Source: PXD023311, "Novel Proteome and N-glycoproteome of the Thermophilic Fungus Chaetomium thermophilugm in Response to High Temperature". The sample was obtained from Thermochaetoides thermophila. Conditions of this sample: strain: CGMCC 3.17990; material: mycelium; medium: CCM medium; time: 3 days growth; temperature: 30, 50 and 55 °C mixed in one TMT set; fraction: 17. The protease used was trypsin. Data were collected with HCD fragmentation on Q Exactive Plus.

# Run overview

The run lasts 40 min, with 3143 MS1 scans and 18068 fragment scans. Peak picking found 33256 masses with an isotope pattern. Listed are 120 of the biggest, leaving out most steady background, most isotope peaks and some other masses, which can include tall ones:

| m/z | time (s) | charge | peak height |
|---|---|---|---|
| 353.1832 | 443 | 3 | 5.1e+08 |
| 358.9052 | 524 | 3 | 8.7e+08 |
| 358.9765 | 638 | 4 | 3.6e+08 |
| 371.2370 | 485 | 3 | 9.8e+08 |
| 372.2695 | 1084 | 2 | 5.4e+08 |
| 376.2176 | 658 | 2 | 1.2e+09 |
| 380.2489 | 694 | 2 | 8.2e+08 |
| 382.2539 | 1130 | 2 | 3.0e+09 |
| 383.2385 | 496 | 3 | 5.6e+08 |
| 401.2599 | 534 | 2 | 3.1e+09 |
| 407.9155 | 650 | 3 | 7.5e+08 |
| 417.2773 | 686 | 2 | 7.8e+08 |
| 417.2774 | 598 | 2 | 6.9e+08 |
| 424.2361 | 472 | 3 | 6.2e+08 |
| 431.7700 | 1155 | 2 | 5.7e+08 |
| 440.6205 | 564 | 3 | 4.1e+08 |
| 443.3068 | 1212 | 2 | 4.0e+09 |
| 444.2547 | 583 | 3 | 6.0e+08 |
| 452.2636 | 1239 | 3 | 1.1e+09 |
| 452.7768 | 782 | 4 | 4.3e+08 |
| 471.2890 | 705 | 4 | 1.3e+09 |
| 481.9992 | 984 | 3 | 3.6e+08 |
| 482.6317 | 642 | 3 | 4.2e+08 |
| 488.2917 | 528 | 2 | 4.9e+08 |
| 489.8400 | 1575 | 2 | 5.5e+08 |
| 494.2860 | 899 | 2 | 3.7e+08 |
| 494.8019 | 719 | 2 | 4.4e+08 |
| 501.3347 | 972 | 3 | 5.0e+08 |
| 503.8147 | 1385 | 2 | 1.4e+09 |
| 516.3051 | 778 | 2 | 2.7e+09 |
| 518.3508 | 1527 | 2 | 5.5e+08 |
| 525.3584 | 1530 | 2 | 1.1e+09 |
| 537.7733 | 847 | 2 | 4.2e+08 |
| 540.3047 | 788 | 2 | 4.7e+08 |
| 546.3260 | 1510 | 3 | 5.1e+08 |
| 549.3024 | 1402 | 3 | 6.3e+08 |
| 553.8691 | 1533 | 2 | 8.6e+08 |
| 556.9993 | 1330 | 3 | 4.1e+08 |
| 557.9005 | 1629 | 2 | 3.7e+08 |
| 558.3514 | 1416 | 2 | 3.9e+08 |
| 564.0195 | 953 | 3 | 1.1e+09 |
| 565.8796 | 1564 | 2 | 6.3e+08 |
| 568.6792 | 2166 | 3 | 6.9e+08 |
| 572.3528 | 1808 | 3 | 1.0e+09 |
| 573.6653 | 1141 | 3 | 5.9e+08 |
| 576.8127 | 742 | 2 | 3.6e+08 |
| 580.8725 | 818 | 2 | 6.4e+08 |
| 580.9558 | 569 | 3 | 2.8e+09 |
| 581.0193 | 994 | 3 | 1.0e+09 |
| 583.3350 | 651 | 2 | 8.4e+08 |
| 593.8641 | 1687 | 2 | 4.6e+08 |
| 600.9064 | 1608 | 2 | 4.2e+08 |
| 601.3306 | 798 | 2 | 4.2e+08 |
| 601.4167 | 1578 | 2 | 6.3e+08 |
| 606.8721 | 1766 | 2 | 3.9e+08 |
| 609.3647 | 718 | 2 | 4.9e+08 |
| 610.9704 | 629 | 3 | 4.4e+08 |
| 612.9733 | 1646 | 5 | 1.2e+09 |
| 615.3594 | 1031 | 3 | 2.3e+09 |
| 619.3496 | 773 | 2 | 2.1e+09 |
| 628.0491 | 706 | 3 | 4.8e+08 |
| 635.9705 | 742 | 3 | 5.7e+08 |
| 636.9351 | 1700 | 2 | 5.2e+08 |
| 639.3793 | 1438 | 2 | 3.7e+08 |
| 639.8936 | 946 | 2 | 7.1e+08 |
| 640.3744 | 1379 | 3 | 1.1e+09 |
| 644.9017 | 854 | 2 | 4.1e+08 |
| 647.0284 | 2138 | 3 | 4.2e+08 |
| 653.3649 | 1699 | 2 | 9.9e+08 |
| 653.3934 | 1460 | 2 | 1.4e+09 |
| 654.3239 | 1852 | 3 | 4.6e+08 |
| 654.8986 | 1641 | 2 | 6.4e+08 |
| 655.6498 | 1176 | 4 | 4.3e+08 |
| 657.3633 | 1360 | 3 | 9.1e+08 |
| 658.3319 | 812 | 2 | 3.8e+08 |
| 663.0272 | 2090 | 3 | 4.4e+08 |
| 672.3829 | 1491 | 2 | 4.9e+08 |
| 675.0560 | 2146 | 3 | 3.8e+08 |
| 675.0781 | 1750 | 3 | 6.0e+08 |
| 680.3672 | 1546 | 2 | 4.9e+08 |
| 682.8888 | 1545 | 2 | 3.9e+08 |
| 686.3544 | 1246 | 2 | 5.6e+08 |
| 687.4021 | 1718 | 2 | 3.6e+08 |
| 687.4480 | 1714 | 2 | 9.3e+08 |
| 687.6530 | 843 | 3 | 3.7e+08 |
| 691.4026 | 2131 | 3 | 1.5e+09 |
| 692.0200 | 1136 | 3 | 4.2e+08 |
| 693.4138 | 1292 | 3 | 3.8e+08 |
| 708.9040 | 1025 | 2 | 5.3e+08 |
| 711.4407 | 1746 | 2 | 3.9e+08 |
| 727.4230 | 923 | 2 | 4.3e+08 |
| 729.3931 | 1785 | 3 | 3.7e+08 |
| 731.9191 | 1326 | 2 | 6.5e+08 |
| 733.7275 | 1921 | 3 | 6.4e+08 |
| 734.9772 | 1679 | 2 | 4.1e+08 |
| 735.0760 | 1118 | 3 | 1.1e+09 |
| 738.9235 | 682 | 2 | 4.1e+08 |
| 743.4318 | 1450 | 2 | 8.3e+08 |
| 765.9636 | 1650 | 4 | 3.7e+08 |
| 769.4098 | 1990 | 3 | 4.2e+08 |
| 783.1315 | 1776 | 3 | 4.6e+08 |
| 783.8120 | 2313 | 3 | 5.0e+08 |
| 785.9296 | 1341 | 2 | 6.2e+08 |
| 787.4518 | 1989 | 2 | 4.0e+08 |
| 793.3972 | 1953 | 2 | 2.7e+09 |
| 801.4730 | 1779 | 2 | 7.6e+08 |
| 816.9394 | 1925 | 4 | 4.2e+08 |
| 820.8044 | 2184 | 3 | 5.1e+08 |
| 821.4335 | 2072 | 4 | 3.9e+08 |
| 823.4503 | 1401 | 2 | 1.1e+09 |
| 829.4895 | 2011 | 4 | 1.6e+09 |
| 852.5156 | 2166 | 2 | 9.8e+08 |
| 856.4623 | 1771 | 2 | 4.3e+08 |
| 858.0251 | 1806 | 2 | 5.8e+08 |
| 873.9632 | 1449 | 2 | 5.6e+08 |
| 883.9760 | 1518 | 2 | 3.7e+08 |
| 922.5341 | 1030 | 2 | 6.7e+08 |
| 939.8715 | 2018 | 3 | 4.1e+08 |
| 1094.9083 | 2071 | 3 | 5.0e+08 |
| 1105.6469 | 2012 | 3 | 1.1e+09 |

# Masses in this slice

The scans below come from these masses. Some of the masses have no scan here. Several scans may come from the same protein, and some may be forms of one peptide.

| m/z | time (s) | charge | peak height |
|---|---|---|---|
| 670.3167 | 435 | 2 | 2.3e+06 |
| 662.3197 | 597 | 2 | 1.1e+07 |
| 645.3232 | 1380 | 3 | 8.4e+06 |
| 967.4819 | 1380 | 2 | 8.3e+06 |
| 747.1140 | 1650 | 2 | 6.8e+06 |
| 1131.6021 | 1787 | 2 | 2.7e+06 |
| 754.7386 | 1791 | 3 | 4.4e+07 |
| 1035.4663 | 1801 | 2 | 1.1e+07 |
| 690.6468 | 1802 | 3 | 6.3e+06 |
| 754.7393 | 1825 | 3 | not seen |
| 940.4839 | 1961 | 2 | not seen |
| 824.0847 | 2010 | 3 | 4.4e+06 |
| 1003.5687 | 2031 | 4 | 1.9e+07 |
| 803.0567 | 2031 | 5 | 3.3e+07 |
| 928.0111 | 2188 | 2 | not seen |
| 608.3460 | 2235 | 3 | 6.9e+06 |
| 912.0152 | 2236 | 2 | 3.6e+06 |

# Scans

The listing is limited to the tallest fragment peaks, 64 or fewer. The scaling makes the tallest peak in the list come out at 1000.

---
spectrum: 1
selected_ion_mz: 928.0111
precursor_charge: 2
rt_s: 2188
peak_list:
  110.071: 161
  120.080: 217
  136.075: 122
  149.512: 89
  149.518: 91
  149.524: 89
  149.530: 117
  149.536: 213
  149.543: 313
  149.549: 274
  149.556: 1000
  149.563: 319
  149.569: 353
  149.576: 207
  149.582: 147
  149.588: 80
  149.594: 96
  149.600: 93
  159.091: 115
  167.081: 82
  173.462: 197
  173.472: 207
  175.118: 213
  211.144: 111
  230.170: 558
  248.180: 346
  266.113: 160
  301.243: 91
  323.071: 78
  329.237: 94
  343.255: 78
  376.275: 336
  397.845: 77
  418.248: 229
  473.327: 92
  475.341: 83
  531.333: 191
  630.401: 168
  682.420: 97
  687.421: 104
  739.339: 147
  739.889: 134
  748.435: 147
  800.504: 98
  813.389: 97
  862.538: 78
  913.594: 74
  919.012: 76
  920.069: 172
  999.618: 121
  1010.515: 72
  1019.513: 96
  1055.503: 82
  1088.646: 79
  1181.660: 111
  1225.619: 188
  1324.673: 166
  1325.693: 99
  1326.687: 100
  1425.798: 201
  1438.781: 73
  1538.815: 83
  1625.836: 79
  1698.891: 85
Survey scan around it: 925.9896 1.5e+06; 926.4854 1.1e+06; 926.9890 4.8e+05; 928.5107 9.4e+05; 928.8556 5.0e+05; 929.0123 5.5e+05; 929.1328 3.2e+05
Identified fragments: 175.118 y1+, 813.389 y6+, 1055.503 y8+, 1225.619 y10+, 1324.673 y11+, 1538.815 y13+, 418.248 b2+, 531.333 b3+, 630.401 b4+, 687.421 b5+, 800.504 b6+, 913.594 b7+, 739.339 y5-NH3+, 919.012 precursor-H2O++, 136.075 imm(Y), 159.091 imm(W), 230.170 tag ion
Candidates, best first:
* (tmt)-STIVGLIEGW(diox)YSLR, very likely, 85%

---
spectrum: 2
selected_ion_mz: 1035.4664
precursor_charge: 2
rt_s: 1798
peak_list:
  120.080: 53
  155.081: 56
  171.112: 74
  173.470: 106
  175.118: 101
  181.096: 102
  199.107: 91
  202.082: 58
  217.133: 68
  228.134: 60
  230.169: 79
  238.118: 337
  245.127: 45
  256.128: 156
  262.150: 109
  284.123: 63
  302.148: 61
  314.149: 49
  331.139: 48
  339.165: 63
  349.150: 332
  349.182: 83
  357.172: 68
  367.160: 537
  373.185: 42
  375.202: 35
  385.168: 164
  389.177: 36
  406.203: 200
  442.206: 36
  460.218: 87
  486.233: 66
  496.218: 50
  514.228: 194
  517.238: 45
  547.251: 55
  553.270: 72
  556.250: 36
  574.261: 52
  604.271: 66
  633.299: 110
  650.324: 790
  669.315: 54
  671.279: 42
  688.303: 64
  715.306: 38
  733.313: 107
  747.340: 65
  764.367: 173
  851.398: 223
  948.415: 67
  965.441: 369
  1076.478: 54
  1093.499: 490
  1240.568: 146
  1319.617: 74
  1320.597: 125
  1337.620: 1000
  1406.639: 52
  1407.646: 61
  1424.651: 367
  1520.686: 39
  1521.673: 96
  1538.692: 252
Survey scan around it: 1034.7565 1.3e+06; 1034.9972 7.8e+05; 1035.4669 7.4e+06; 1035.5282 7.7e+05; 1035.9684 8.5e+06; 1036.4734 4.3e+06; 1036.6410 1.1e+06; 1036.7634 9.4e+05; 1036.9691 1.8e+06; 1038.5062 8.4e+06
Identified fragments: 175.118 y1+, 262.150 y2+, 349.182 y3+, 406.203 y4+, 553.270 y5+, 650.324 y6+, 764.367 y7+, 851.398 y8+, 965.441 y9+, 1093.499 y11+, 547.251 y11++, 1240.568 y12+, 1337.620 y13+, 669.315 y13++, 1424.651 y14+, 1538.692 y15+, 284.123 b3+, 385.168 b4+, 733.313 b7+, 245.127 y2-NH3+, 389.177 y4-NH3+, 633.299 y6-NH3+, 747.340 y7-NH3+, 948.415 y9-NH3+, 1076.478 y11-NH3+, 1319.617 y13-H2O+, 1320.597 y13-NH3+, 1406.639 y14-H2O+, 1520.686 y15-H2O+, 1521.673 y15-NH3+, 367.160 b4-H2O+, 514.228 b5-H2O+, 715.306 b7-H2O+, 256.128 a3+, 155.081 int(GP), 171.112 int(PT-CO), 181.096 int(PT-H2O), 199.107 int(PT), 202.082 int(NS), 302.148 int(PFG), 331.139 int(FNS-H2O), 349.150 int(FNS), 373.185 int(PFGA), 460.218 int(PTFN), 574.261 int(PFGANS), 120.080 imm(F), 1407.646 y14-H2O+ 13C
Candidates, best first:
* (ac)-SGPTFNSPFGANSNPFGSSR, near certain, 99%

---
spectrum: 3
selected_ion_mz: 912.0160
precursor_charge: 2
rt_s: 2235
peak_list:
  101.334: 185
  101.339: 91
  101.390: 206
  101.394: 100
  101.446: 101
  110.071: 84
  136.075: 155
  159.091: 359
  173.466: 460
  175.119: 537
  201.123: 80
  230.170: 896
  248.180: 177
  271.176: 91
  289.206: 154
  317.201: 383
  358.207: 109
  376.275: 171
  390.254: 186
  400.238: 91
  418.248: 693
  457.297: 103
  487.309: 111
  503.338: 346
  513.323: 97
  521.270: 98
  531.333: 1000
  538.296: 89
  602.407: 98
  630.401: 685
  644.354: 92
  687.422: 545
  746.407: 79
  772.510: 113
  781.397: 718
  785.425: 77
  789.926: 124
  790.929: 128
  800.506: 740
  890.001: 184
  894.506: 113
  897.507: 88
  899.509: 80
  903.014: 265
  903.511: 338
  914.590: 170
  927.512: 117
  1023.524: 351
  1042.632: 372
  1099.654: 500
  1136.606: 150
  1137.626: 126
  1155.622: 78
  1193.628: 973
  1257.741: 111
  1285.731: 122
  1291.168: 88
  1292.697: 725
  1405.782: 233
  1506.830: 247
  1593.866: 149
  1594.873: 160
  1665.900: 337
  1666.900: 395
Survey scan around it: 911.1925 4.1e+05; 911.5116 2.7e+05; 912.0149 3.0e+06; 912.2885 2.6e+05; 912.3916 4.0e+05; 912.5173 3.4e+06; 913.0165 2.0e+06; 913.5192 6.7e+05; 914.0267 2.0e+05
Against scan 1, the neutral mass is about 31.99 Da lighter. Recurring here: scan 1's b2+, b3+, b4+, b5+, b6+ and y1+. Moved by the same mass: that scan's y6+ to 781.397, y8+ to 1023.524, y10+ to 1193.628, y11+ to 1292.697, y13+ to 1506.830.
Identified fragments: 175.119 y1+, 538.296 y4+, 781.397 y6+, 1023.524 y8+, 1136.606 y9+, 1193.628 y10+, 1292.697 y11+, 1405.782 y12+, 1506.830 y13+, 317.201 b1+, 418.248 b2+, 531.333 b3+, 630.401 b4+, 687.422 b5+, 800.506 b6+, 1042.632 b8+, 1099.654 b9+, 1285.731 b10+, 271.176 y2-NH3+, 358.207 y3-NH3+, 521.270 y4-NH3+, 400.238 b2-H2O+, 513.323 b3-H2O+, 289.206 a1+, 390.254 a2+, 503.338 a3+, 602.407 a4+, 772.510 a6+, 1257.741 a10+, 903.014 precursor-H2O++, 201.123 int(SL), 136.075 imm(Y), 159.091 imm(W), 230.170 tag ion, 903.511 precursor-H2O++ 13C
Candidates, best first:
* (tmt)-STIVGLIEGWYSLR, near certain, 99%

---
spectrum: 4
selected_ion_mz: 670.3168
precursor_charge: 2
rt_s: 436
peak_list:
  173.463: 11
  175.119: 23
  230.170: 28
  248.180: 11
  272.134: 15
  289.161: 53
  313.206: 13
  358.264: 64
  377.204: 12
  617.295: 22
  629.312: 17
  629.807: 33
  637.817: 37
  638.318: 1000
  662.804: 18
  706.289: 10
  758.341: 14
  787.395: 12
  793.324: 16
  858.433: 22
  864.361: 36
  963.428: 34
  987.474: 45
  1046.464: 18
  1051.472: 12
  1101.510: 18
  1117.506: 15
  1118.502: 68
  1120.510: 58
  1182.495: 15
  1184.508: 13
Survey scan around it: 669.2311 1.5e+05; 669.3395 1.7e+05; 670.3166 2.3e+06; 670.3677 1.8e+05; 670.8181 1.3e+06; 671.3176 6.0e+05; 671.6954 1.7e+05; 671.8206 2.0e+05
Identified fragments: 175.119 y1+, 289.161 y2+, 706.289 y6+, 793.324 y7+, 864.361 y8+, 963.428 y9+, 377.204 b1+, 1051.472 b8+, 272.134 y2-NH3+, 787.395 b6-CH4SO+, 858.433 b7-CH4SO+, 987.474 b8-CH4SO+, 1101.510 b9-CH4SO+, 638.318 precursor-CH4SO++, 230.170 tag ion
Candidates, best first:
* (tmt)-M(ox)VASC(cam)GAENR, very likely, 90%

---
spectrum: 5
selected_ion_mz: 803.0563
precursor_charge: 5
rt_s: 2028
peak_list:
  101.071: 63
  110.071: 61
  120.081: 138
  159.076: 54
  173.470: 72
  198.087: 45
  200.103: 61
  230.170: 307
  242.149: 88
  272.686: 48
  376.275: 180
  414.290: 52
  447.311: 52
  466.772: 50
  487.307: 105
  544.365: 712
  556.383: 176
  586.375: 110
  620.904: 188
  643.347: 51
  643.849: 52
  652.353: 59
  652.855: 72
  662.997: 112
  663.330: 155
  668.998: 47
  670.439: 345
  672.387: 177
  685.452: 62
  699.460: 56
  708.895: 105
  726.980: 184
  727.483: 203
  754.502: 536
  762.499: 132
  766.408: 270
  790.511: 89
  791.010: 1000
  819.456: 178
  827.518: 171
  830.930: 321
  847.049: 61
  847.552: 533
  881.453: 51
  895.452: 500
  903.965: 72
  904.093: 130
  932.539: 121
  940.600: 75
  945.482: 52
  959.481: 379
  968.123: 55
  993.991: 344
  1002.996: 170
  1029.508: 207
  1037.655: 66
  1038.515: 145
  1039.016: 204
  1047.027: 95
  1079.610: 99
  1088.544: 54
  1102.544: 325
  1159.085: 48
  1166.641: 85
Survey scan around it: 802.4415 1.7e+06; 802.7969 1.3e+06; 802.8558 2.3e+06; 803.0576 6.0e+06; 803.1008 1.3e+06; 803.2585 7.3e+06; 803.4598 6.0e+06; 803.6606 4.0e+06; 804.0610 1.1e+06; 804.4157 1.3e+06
Identified fragments: 376.275 y1+, 447.311 y2+, 544.365 y3+, 272.686 y3++, 754.502 y5+, 556.383 y6++, 620.904 y7++, 670.439 y8++, 726.980 y9++, 762.499 y10++, 791.010 y11++, 847.552 y12++, 904.093 y13++, 968.123 y14++, 414.290 b2+, 672.387 b5+, 819.456 b6+, 932.539 b7+, 1079.610 b8+, 1166.641 b9+, 652.353 b10++, 708.895 b11++, 766.408 b12++, 830.930 b13++, 895.452 b14++, 959.481 b15++, 1002.996 b16++, 1038.515 b17++, 1102.544 b18++, 1159.085 b19++, 643.347 b10-H2O++, 993.991 b16-H2O++, 1029.508 b17-H2O++, 159.076 int(SA), 200.103 int(AQ), 242.149 int(QI), 487.307 int(EK(tmt)), 586.375 int(VEK(tmt)), 699.460 int(LVEK(tmt)), 101.071 imm(Q), 110.071 imm(H), 120.081 imm(F), 230.170 tag ion, 643.849 b10-H2O++ 13C, 652.855 b10++ 13C, 727.483 y9++ 13C, 1039.016 b17++ 13C
Candidates, best first:
* (tmt)-AISGNFLFSHLDEEQSAQILGALVEK(tmt)PIPAK(tmt) via the M+1 peak, near certain, 99%

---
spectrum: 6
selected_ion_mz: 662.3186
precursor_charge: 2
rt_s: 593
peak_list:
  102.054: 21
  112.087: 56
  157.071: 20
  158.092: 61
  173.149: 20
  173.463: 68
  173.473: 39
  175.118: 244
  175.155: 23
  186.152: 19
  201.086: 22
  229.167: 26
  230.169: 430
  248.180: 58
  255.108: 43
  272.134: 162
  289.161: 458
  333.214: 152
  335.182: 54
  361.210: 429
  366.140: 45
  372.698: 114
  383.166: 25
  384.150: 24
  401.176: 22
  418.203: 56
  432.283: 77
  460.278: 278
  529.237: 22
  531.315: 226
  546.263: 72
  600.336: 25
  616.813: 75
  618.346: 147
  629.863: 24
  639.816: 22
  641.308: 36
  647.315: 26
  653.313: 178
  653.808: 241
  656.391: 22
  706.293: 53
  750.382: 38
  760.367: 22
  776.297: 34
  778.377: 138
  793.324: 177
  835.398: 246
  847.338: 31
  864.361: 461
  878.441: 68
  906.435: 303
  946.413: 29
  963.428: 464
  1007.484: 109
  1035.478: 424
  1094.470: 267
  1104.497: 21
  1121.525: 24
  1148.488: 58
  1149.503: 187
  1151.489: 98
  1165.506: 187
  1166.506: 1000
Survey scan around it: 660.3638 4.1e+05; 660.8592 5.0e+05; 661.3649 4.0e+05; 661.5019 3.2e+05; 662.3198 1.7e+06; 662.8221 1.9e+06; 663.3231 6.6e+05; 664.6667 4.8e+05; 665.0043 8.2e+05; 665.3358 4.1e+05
Compared with scan 4, the neutral mass is about 16.00 Da lighter. The peaks in common include scan 4's y1+, y2+, y6+, y7+, y8+ and y9+. Shifted by that mass: scan 4's b1+ to 361.210, b8+ to 1035.478.
Identified fragments: 175.118 y1+, 289.161 y2+, 418.203 y3+, 546.263 y5+, 706.293 y6+, 793.324 y7+, 864.361 y8+, 963.428 y9+, 361.210 b1+, 460.278 b2+, 531.315 b3+, 618.346 b4+, 778.377 b5+, 835.398 b6+, 906.435 b7+, 1035.478 b8+, 158.092 y1-NH3+, 272.134 y2-NH3+, 401.176 y3-NH3+, 529.237 y5-NH3+, 776.297 y7-NH3+, 847.338 y8-NH3+, 600.336 b4-H2O+, 760.367 b5-H2O+, 333.214 a1+, 432.283 a2+, 750.382 a5+, 878.441 a7+, 1007.484 a8+, 653.313 precursor-H2O++, 653.808 precursor-NH3++, 201.086 int(AE), 102.054 imm(E), 112.087 imm(R-NH3), 230.169 tag ion
Candidates, best first:
* (tmt)-MVASC(cam)GAENR, near certain, 99%

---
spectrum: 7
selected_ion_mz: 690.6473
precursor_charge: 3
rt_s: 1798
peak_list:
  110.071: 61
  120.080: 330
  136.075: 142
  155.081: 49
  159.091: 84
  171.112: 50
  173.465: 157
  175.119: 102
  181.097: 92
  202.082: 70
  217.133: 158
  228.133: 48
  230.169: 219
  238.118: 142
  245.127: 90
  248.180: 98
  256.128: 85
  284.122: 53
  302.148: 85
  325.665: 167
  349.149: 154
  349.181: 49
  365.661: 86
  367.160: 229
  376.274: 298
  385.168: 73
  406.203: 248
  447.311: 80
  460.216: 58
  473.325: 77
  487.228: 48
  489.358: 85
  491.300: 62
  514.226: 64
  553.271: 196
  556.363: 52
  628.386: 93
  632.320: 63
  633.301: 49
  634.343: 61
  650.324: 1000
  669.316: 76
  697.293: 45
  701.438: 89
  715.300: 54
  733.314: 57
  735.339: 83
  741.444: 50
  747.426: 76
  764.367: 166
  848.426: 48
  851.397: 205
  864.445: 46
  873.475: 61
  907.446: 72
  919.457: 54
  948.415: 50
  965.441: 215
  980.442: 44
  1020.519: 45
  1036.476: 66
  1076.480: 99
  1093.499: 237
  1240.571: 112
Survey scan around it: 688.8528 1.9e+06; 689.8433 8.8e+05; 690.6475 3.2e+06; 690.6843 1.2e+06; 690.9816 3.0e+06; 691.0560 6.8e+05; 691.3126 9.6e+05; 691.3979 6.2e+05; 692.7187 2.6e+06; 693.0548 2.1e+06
The same neutral mass as scan 2, in a different charge state and at about the same time. Shared peaks include scan 2's y5+, y6+, y7+, y8+, y9+, y11+, y12+ and y13++.
Identified fragments: 175.119 y1+, 349.181 y3+, 406.203 y4+, 553.271 y5+, 650.324 y6+, 325.665 y6++, 764.367 y7+, 851.397 y8+, 965.441 y9+, 1036.476 y10+, 1093.499 y11+, 1240.571 y12+, 669.316 y13++, 284.122 b3+, 385.168 b4+, 733.314 b7+, 633.301 y6-NH3+, 948.415 y9-NH3+, 1076.480 y11-NH3+, 367.160 b4-H2O+, 514.226 b5-H2O+, 715.300 b7-H2O+, 256.128 a3+, 155.081 int(GP), 202.082 int(NS), 217.133 int(PF-CO), 245.127 int(PF), 302.148 int(PFG), 349.149 int(FNS), 460.216 int(PTFN), 487.228 int(PFGAN), 120.080 imm(F)
Candidates, best first:
* (ac)-SGPTFNSPFGANSNPFGSSR, near certain, 99%

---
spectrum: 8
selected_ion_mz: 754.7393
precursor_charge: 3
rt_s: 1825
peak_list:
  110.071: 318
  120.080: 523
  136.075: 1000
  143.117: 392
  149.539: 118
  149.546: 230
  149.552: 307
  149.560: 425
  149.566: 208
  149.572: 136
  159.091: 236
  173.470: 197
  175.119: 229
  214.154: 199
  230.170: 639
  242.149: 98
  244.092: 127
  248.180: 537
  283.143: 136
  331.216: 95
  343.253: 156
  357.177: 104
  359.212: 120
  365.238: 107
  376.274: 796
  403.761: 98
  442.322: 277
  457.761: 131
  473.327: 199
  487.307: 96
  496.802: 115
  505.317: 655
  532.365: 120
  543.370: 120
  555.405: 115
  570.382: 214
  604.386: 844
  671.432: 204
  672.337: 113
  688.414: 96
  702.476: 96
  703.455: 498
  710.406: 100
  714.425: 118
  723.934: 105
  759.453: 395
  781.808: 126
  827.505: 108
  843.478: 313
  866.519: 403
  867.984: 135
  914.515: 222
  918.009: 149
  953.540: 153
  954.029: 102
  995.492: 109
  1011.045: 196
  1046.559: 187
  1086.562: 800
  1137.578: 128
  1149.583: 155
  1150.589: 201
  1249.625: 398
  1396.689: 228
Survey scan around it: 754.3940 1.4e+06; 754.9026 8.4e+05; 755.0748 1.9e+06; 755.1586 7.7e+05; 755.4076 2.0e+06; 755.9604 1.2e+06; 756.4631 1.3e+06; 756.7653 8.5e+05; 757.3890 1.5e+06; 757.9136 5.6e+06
Identified fragments: 376.274 y1+, 505.317 y2+, 604.386 y3+, 703.455 y4+, 866.519 y5+, 442.322 b2+, 543.370 b3+, 671.432 b4+, 843.478 b6+, 914.515 b7+, 1086.562 b9+, 1249.625 b10+, 1396.689 b11+, 487.307 y2-H2O+, 244.092 int(GDA), 120.080 imm(F), 136.075 imm(Y), 230.170 tag ion
Candidates, best first:
* (tmt)-VITQGDAGDYFYVVEK(tmt), near certain, 98%

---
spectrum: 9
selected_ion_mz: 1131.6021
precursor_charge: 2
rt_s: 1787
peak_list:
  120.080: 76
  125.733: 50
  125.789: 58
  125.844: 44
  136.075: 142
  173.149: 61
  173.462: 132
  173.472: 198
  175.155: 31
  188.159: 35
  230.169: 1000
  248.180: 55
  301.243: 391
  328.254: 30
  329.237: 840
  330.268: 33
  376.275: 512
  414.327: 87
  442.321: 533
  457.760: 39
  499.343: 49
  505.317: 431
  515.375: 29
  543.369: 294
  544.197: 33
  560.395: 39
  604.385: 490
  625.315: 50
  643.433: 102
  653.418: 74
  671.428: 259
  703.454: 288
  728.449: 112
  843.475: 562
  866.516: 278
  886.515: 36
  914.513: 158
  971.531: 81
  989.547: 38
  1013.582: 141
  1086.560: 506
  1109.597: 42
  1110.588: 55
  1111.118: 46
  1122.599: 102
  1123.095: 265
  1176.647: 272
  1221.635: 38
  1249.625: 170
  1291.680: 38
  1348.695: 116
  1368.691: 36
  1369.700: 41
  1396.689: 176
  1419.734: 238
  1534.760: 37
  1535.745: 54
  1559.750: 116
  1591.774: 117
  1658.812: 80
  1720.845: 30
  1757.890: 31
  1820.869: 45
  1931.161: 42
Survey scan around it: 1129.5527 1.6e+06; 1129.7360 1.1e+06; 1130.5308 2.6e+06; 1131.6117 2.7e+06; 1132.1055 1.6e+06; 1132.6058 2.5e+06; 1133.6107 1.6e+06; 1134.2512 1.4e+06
Same neutral mass as scan 8, at another charge. Recurring here: that scan's b9+, b10+, b11+, y1+, y2+, y3+, y4+ and y5+.
Identified fragments: 376.275 y1+, 505.317 y2+, 604.385 y3+, 703.454 y4+, 866.516 y5+, 1013.582 y6+, 1176.647 y7+, 1291.680 y8+, 1348.695 y9+, 1419.734 y10+, 1534.760 y11+, 1591.774 y12+, 1820.869 y14+, 329.237 b1+, 442.321 b2+, 543.369 b3+, 671.428 b4+, 728.449 b5+, 843.475 b6+, 914.513 b7+, 971.531 b8+, 1086.560 b9+, 1249.625 b10+, 1396.689 b11+, 1559.750 b12+, 1658.812 b13+, 1757.890 b14+, 653.418 b4-H2O+, 301.243 a1+, 414.327 a2+, 515.375 a3+, 643.433 a4+, 886.515 a7+, 1221.635 a10+, 1368.691 a11+, 1122.599 precursor-H2O++, 1123.095 precursor-NH3++, 120.080 imm(F), 136.075 imm(Y), 230.169 tag ion, 1369.700 a11+ 13C
Candidates, best first:
* (tmt)-VITQGDAGDYFYVVEK(tmt), near certain, 99%

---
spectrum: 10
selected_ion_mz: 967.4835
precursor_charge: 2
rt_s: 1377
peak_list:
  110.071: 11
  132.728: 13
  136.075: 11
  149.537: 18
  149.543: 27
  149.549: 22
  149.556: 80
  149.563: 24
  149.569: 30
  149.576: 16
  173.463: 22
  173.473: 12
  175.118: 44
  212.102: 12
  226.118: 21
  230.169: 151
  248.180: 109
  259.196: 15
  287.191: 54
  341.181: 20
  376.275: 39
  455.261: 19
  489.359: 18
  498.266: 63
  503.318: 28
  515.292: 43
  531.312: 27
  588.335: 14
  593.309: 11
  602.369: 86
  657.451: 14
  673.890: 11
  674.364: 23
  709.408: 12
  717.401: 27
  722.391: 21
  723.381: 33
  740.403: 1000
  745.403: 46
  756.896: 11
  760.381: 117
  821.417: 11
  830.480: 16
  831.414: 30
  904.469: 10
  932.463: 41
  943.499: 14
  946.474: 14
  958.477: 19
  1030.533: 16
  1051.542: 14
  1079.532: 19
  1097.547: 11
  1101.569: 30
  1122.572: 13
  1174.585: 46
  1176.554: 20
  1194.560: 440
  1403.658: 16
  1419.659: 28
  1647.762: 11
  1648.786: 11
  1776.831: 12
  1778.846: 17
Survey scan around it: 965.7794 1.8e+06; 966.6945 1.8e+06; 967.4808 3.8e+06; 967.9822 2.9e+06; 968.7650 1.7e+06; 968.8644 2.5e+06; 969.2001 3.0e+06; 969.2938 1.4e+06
Identified fragments: 175.118 y1+, 515.292 y5+, 740.403 y7+, 1174.585 y11+, 1403.658 y14+, 1647.762 y16+, 287.191 b1+, 531.312 b3+, 588.335 b4+, 760.381 b6+, 831.414 b7+, 932.463 b8+, 1079.532 b9+, 1194.560 b10+, 1419.659 b12+, 498.266 y5-NH3+, 722.391 y7-H2O+, 723.381 y7-NH3+, 1176.554 b10-H2O+, 259.196 a1+, 503.318 a3+, 904.469 a8+, 1051.542 a9+, 958.477 precursor-H2O++, 226.118 int(PQ), 341.181 int(PSGV), 230.169 tag ion
Candidates, best first:
* (tmt)-GPFGGDATFDPQPSGVR, near certain, 99%

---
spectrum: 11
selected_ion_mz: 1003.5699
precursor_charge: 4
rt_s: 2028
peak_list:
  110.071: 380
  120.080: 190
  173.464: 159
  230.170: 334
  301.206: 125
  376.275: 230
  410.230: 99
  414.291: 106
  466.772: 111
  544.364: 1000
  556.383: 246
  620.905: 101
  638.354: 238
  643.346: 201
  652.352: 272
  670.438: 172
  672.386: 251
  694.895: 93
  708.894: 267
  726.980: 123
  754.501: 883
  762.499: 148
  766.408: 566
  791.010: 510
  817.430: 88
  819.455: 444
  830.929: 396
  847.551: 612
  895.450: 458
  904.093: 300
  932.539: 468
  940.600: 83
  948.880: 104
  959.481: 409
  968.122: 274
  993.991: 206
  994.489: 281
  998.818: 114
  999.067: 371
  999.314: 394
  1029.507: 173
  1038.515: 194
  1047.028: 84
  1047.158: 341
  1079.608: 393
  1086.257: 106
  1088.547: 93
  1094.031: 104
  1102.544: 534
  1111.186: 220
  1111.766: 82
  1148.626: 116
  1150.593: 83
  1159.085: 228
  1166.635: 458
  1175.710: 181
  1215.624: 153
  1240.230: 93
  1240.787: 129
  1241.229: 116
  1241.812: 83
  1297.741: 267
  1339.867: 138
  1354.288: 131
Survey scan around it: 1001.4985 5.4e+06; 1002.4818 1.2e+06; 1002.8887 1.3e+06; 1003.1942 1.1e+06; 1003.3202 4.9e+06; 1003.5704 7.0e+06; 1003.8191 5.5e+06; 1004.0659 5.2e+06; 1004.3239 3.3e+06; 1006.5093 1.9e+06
Identified fragments: 376.275 y1+, 544.364 y3+, 754.501 y5+, 1111.766 y6+, 556.383 y6++, 620.905 y7++, 1339.867 y8+, 670.438 y8++, 726.980 y9++, 762.499 y10++, 791.010 y11++, 847.551 y12++, 904.093 y13++, 968.122 y14++, 1047.158 y16++, 1111.186 y17++, 1175.710 y18++, 1240.230 y19++, 1297.741 y20++, 1354.288 y21++, 948.880 y22+++, 301.206 b1+, 414.291 b2+, 672.386 b5+, 819.455 b6+, 932.539 b7+, 1079.608 b8+, 1166.635 b9+, 652.352 b10++, 708.894 b11++, 766.408 b12++, 830.929 b13++, 895.450 b14++, 959.481 b15++, 1038.515 b17++, 1102.544 b18++, 1159.085 b19++, 1215.624 b20++, 1086.257 b26+++, 1148.626 b9-H2O+, 643.346 b10-H2O++, 993.991 b16-H2O++, 994.489 b16-NH3++, 1029.507 b17-H2O++, 1094.031 b18-NH3++, 998.818 precursor-H2O++++, 999.067 precursor-NH3++++, 110.071 imm(H), 120.080 imm(F), 230.170 tag ion, 999.314 precursor-NH3++++ 13C
Candidates, best first:
* (tmt)-AISGNFLFSHLDEEQSAQILGALVEK(tmt)PIPAK(tmt) via the M+1 peak, near certain, 99%

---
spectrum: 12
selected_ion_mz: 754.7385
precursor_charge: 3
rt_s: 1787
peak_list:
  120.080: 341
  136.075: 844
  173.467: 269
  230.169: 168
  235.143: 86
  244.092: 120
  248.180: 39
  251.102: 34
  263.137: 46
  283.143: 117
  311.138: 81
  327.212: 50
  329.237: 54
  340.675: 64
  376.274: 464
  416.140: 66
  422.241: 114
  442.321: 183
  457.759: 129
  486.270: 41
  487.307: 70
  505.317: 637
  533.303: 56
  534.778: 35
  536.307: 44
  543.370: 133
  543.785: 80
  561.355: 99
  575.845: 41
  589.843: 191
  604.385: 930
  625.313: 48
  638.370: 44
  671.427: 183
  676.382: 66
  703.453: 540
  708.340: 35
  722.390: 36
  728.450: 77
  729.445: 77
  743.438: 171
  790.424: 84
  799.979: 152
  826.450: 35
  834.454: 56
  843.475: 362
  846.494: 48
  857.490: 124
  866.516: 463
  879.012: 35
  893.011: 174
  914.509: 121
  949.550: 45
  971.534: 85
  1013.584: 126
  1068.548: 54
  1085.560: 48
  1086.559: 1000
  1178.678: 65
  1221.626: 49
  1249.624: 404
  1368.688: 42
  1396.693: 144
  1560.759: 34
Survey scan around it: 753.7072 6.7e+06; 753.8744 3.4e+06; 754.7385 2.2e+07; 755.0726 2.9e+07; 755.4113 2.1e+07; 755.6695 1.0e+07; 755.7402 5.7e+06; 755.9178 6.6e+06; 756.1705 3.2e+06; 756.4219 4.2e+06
The same precursor as scan 8. Recurring here: scan 8's b9+, b10+, b11+, y1+, y2+, y3+, y4+ and y5+.
Identified fragments: 376.274 y1+, 505.317 y2+, 604.385 y3+, 703.453 y4+, 866.516 y5+, 1013.584 y6+, 329.237 b1+, 442.321 b2+, 543.370 b3+, 671.427 b4+, 728.450 b5+, 843.475 b6+, 914.509 b7+, 971.534 b8+, 1086.559 b9+, 1249.624 b10+, 1396.693 b11+, 487.307 y2-H2O+, 826.450 b6-NH3+, 1068.548 b9-H2O+, 1221.626 a10+, 1368.688 a11+, 235.143 int(YV-CO), 244.092 int(GDA), 263.137 int(YV), 283.143 int(YF-CO), 311.138 int(YF), 120.080 imm(F), 136.075 imm(Y), 230.169 tag ion
Candidates, best first:
* (tmt)-VITQGDAGDYFYVVEK(tmt), near certain, 99%

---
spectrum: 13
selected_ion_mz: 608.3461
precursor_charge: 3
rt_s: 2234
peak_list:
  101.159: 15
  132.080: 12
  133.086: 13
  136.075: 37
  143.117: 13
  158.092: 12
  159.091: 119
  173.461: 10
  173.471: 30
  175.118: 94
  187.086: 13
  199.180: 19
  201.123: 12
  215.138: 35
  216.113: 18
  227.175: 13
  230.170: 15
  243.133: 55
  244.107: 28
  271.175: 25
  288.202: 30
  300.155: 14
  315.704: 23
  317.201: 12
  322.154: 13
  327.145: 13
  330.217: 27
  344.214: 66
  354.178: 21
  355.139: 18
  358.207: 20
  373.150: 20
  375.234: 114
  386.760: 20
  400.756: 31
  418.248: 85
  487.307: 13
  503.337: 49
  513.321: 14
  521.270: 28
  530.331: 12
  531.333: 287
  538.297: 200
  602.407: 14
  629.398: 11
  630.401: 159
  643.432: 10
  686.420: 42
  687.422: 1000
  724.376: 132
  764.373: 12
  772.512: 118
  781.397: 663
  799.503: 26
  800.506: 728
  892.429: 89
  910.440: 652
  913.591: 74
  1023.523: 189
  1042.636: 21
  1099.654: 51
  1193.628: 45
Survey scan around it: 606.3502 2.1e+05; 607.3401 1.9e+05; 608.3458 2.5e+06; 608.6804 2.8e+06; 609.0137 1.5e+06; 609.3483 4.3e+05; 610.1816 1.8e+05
Same neutral mass as scan 3, at another charge and at about the same time. Shared peaks include scan 3's b6+, b8+, b9+, y1+, y4+, y6+, y8+ and y10+.
Identified fragments: 175.118 y1+, 288.202 y2+, 375.234 y3+, 538.297 y4+, 724.376 y5+, 781.397 y6+, 910.440 y7+, 1023.523 y8+, 1193.628 y10+, 317.201 b1+, 418.248 b2+, 531.333 b3+, 630.401 b4+, 687.422 b5+, 800.506 b6+, 913.591 b7+, 1042.636 b8+, 1099.654 b9+, 158.092 y1-NH3+, 271.175 y2-NH3+, 358.207 y3-NH3+, 521.270 y4-NH3+, 354.178 y5-NH3++, 764.373 y6-NH3+, 892.429 y7-H2O+, 513.321 b3-H2O+, 503.337 a3+, 602.407 a4+, 772.512 a6+, 199.180 int(LI-CO), 201.123 int(SL), 215.138 int(TI), 216.113 int(GW-CO), 227.175 int(LI), 243.133 int(IE), 244.107 int(GW), 300.155 int(IEG), 355.139 int(EGW-H2O), 373.150 int(EGW), 136.075 imm(Y), 159.091 imm(W), 230.170 tag ion
Candidates, best first:
* (tmt)-STIVGLIEGWYSLR, near certain, 99%

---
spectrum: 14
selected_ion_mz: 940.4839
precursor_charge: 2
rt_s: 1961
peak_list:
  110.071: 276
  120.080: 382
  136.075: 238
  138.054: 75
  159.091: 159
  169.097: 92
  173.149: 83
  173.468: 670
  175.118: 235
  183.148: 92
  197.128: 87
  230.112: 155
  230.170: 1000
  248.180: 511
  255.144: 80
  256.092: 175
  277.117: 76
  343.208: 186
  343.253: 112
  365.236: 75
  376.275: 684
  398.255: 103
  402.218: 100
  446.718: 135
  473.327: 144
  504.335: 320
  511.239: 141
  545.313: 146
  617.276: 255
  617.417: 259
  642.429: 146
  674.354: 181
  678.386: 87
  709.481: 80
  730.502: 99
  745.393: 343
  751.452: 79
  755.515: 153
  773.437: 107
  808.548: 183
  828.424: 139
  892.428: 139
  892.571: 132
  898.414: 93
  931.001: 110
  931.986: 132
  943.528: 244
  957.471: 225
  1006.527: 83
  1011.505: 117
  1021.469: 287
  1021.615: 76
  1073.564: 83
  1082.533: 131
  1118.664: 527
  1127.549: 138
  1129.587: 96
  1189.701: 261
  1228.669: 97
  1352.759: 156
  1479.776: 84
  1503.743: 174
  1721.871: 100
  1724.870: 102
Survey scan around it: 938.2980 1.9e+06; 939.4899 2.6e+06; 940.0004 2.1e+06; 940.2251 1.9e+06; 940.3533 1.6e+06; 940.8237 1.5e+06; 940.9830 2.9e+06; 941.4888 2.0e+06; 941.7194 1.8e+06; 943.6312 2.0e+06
Identified fragments: 175.118 y1+, 343.208 y3+, 402.218 b2+, 898.414 b6+, 1011.505 b7+, 1082.533 b8+, 255.144 y2-NH3+, 120.080 imm(F), 136.075 imm(Y), 230.170 tag ion
Candidates, best first:
* (tmt)-GDYFGELALLNDAPR, toss-up, 60%

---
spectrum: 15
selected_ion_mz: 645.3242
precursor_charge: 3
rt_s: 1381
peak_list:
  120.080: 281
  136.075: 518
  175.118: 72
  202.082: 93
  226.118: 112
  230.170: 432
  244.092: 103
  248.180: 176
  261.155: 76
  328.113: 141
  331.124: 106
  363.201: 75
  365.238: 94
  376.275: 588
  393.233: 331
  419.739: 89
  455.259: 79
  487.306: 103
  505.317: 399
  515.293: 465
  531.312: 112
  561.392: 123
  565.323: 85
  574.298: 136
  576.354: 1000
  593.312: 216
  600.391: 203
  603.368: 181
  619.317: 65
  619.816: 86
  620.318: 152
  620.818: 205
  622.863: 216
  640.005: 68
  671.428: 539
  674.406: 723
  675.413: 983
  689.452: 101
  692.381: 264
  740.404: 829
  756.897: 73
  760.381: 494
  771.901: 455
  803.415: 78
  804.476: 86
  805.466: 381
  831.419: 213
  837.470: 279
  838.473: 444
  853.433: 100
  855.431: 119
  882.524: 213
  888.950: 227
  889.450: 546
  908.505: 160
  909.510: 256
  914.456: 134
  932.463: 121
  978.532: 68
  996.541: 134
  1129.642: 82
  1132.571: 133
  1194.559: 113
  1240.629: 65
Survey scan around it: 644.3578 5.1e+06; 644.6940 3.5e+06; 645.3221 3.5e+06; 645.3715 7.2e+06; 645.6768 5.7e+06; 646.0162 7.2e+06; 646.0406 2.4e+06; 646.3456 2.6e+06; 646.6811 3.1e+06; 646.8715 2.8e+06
The same neutral mass as scan 10, at another charge and at about the same time. Recurring here: that scan's b3+, b6+, b7+, b8+, b10+, y1+, y5+ and y7+.
Identified fragments: 175.118 y1+, 515.293 y5+, 740.404 y7+, 855.431 y8+, 531.312 b3+, 760.381 b6+, 831.419 b7+, 932.463 b8+, 1194.559 b10+, 914.456 b8-H2O+, 120.080 imm(F), 230.170 tag ion
Candidates, best first:
* (tmt)-GPFGGDATFDPQPSGVR, near certain, 99%

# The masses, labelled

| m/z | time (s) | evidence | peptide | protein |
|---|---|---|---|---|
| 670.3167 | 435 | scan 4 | (tmt)-M(ox)VASC(cam)GAENR | Uncharacterized protein (G0SCM9) |
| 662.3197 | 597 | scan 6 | (tmt)-MVASC(cam)GAENR | Uncharacterized protein (G0SCM9) |
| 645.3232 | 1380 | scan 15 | (tmt)-GPFGGDATFDPQPSGVR | cAMP-dependent protein kinase regulatory subunit (G0SDM9) |
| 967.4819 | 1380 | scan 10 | (tmt)-GPFGGDATFDPQPSGVR | cAMP-dependent protein kinase regulatory subunit (G0SDM9) |
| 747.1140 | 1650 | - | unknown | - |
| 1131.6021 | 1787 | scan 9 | (tmt)-VITQGDAGDYFYVVEK(tmt) | cAMP-dependent protein kinase regulatory subunit (G0SDM9) |
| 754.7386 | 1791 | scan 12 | (tmt)-VITQGDAGDYFYVVEK(tmt) | cAMP-dependent protein kinase regulatory subunit (G0SDM9) |
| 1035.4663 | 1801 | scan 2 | (ac)-SGPTFNSPFGANSNPFGSSR | cAMP-dependent protein kinase regulatory subunit (G0SDM9) |
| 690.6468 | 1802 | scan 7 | (ac)-SGPTFNSPFGANSNPFGSSR | cAMP-dependent protein kinase regulatory subunit (G0SDM9) |
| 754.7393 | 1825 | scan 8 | (tmt)-VITQGDAGDYFYVVEK(tmt) | cAMP-dependent protein kinase regulatory subunit (G0SDM9) |
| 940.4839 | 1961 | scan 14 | (tmt)-GDYFGELALLNDAPR (uncertain) | cAMP-dependent protein kinase regulatory subunit (G0SDM9), if the peptide is right |
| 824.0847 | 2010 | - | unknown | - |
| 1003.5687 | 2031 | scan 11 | (tmt)-AISGNFLFSHLDEEQSAQILGALVEK(tmt)PIPAK(tmt) via the M+1 peak | cAMP-dependent protein kinase regulatory subunit (G0SDM9) |
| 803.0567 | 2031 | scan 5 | (tmt)-AISGNFLFSHLDEEQSAQILGALVEK(tmt)PIPAK(tmt) via the M+1 peak | cAMP-dependent protein kinase regulatory subunit (G0SDM9) |
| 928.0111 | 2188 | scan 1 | (tmt)-STIVGLIEGW(diox)YSLR | Uncharacterized protein (G0SCM9) |
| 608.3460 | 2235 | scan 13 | (tmt)-STIVGLIEGWYSLR | Uncharacterized protein (G0SCM9) |
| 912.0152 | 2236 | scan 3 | (tmt)-STIVGLIEGWYSLR | Uncharacterized protein (G0SCM9) |

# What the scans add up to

- Scans 1, 3, 4, 6 and 13: 2 peptides of Uncharacterized protein (CTHT_0057800, G0SCM9, Chaetomium thermophilum). These scans cover residues 270-279 and 440-453 of its 1323 residues.
- Scans 2, 5, 7, 8, 9, 10, 11, 12 and 15: 4 peptides of cAMP-dependent protein kinase regulatory subunit (CTHT_0052350, G0SDM9, Chaetomium thermophilum). These scans cover residues 2-21, 57-73, 126-156 and 160-175 of its 392 residues. Scan 14 may belong here too.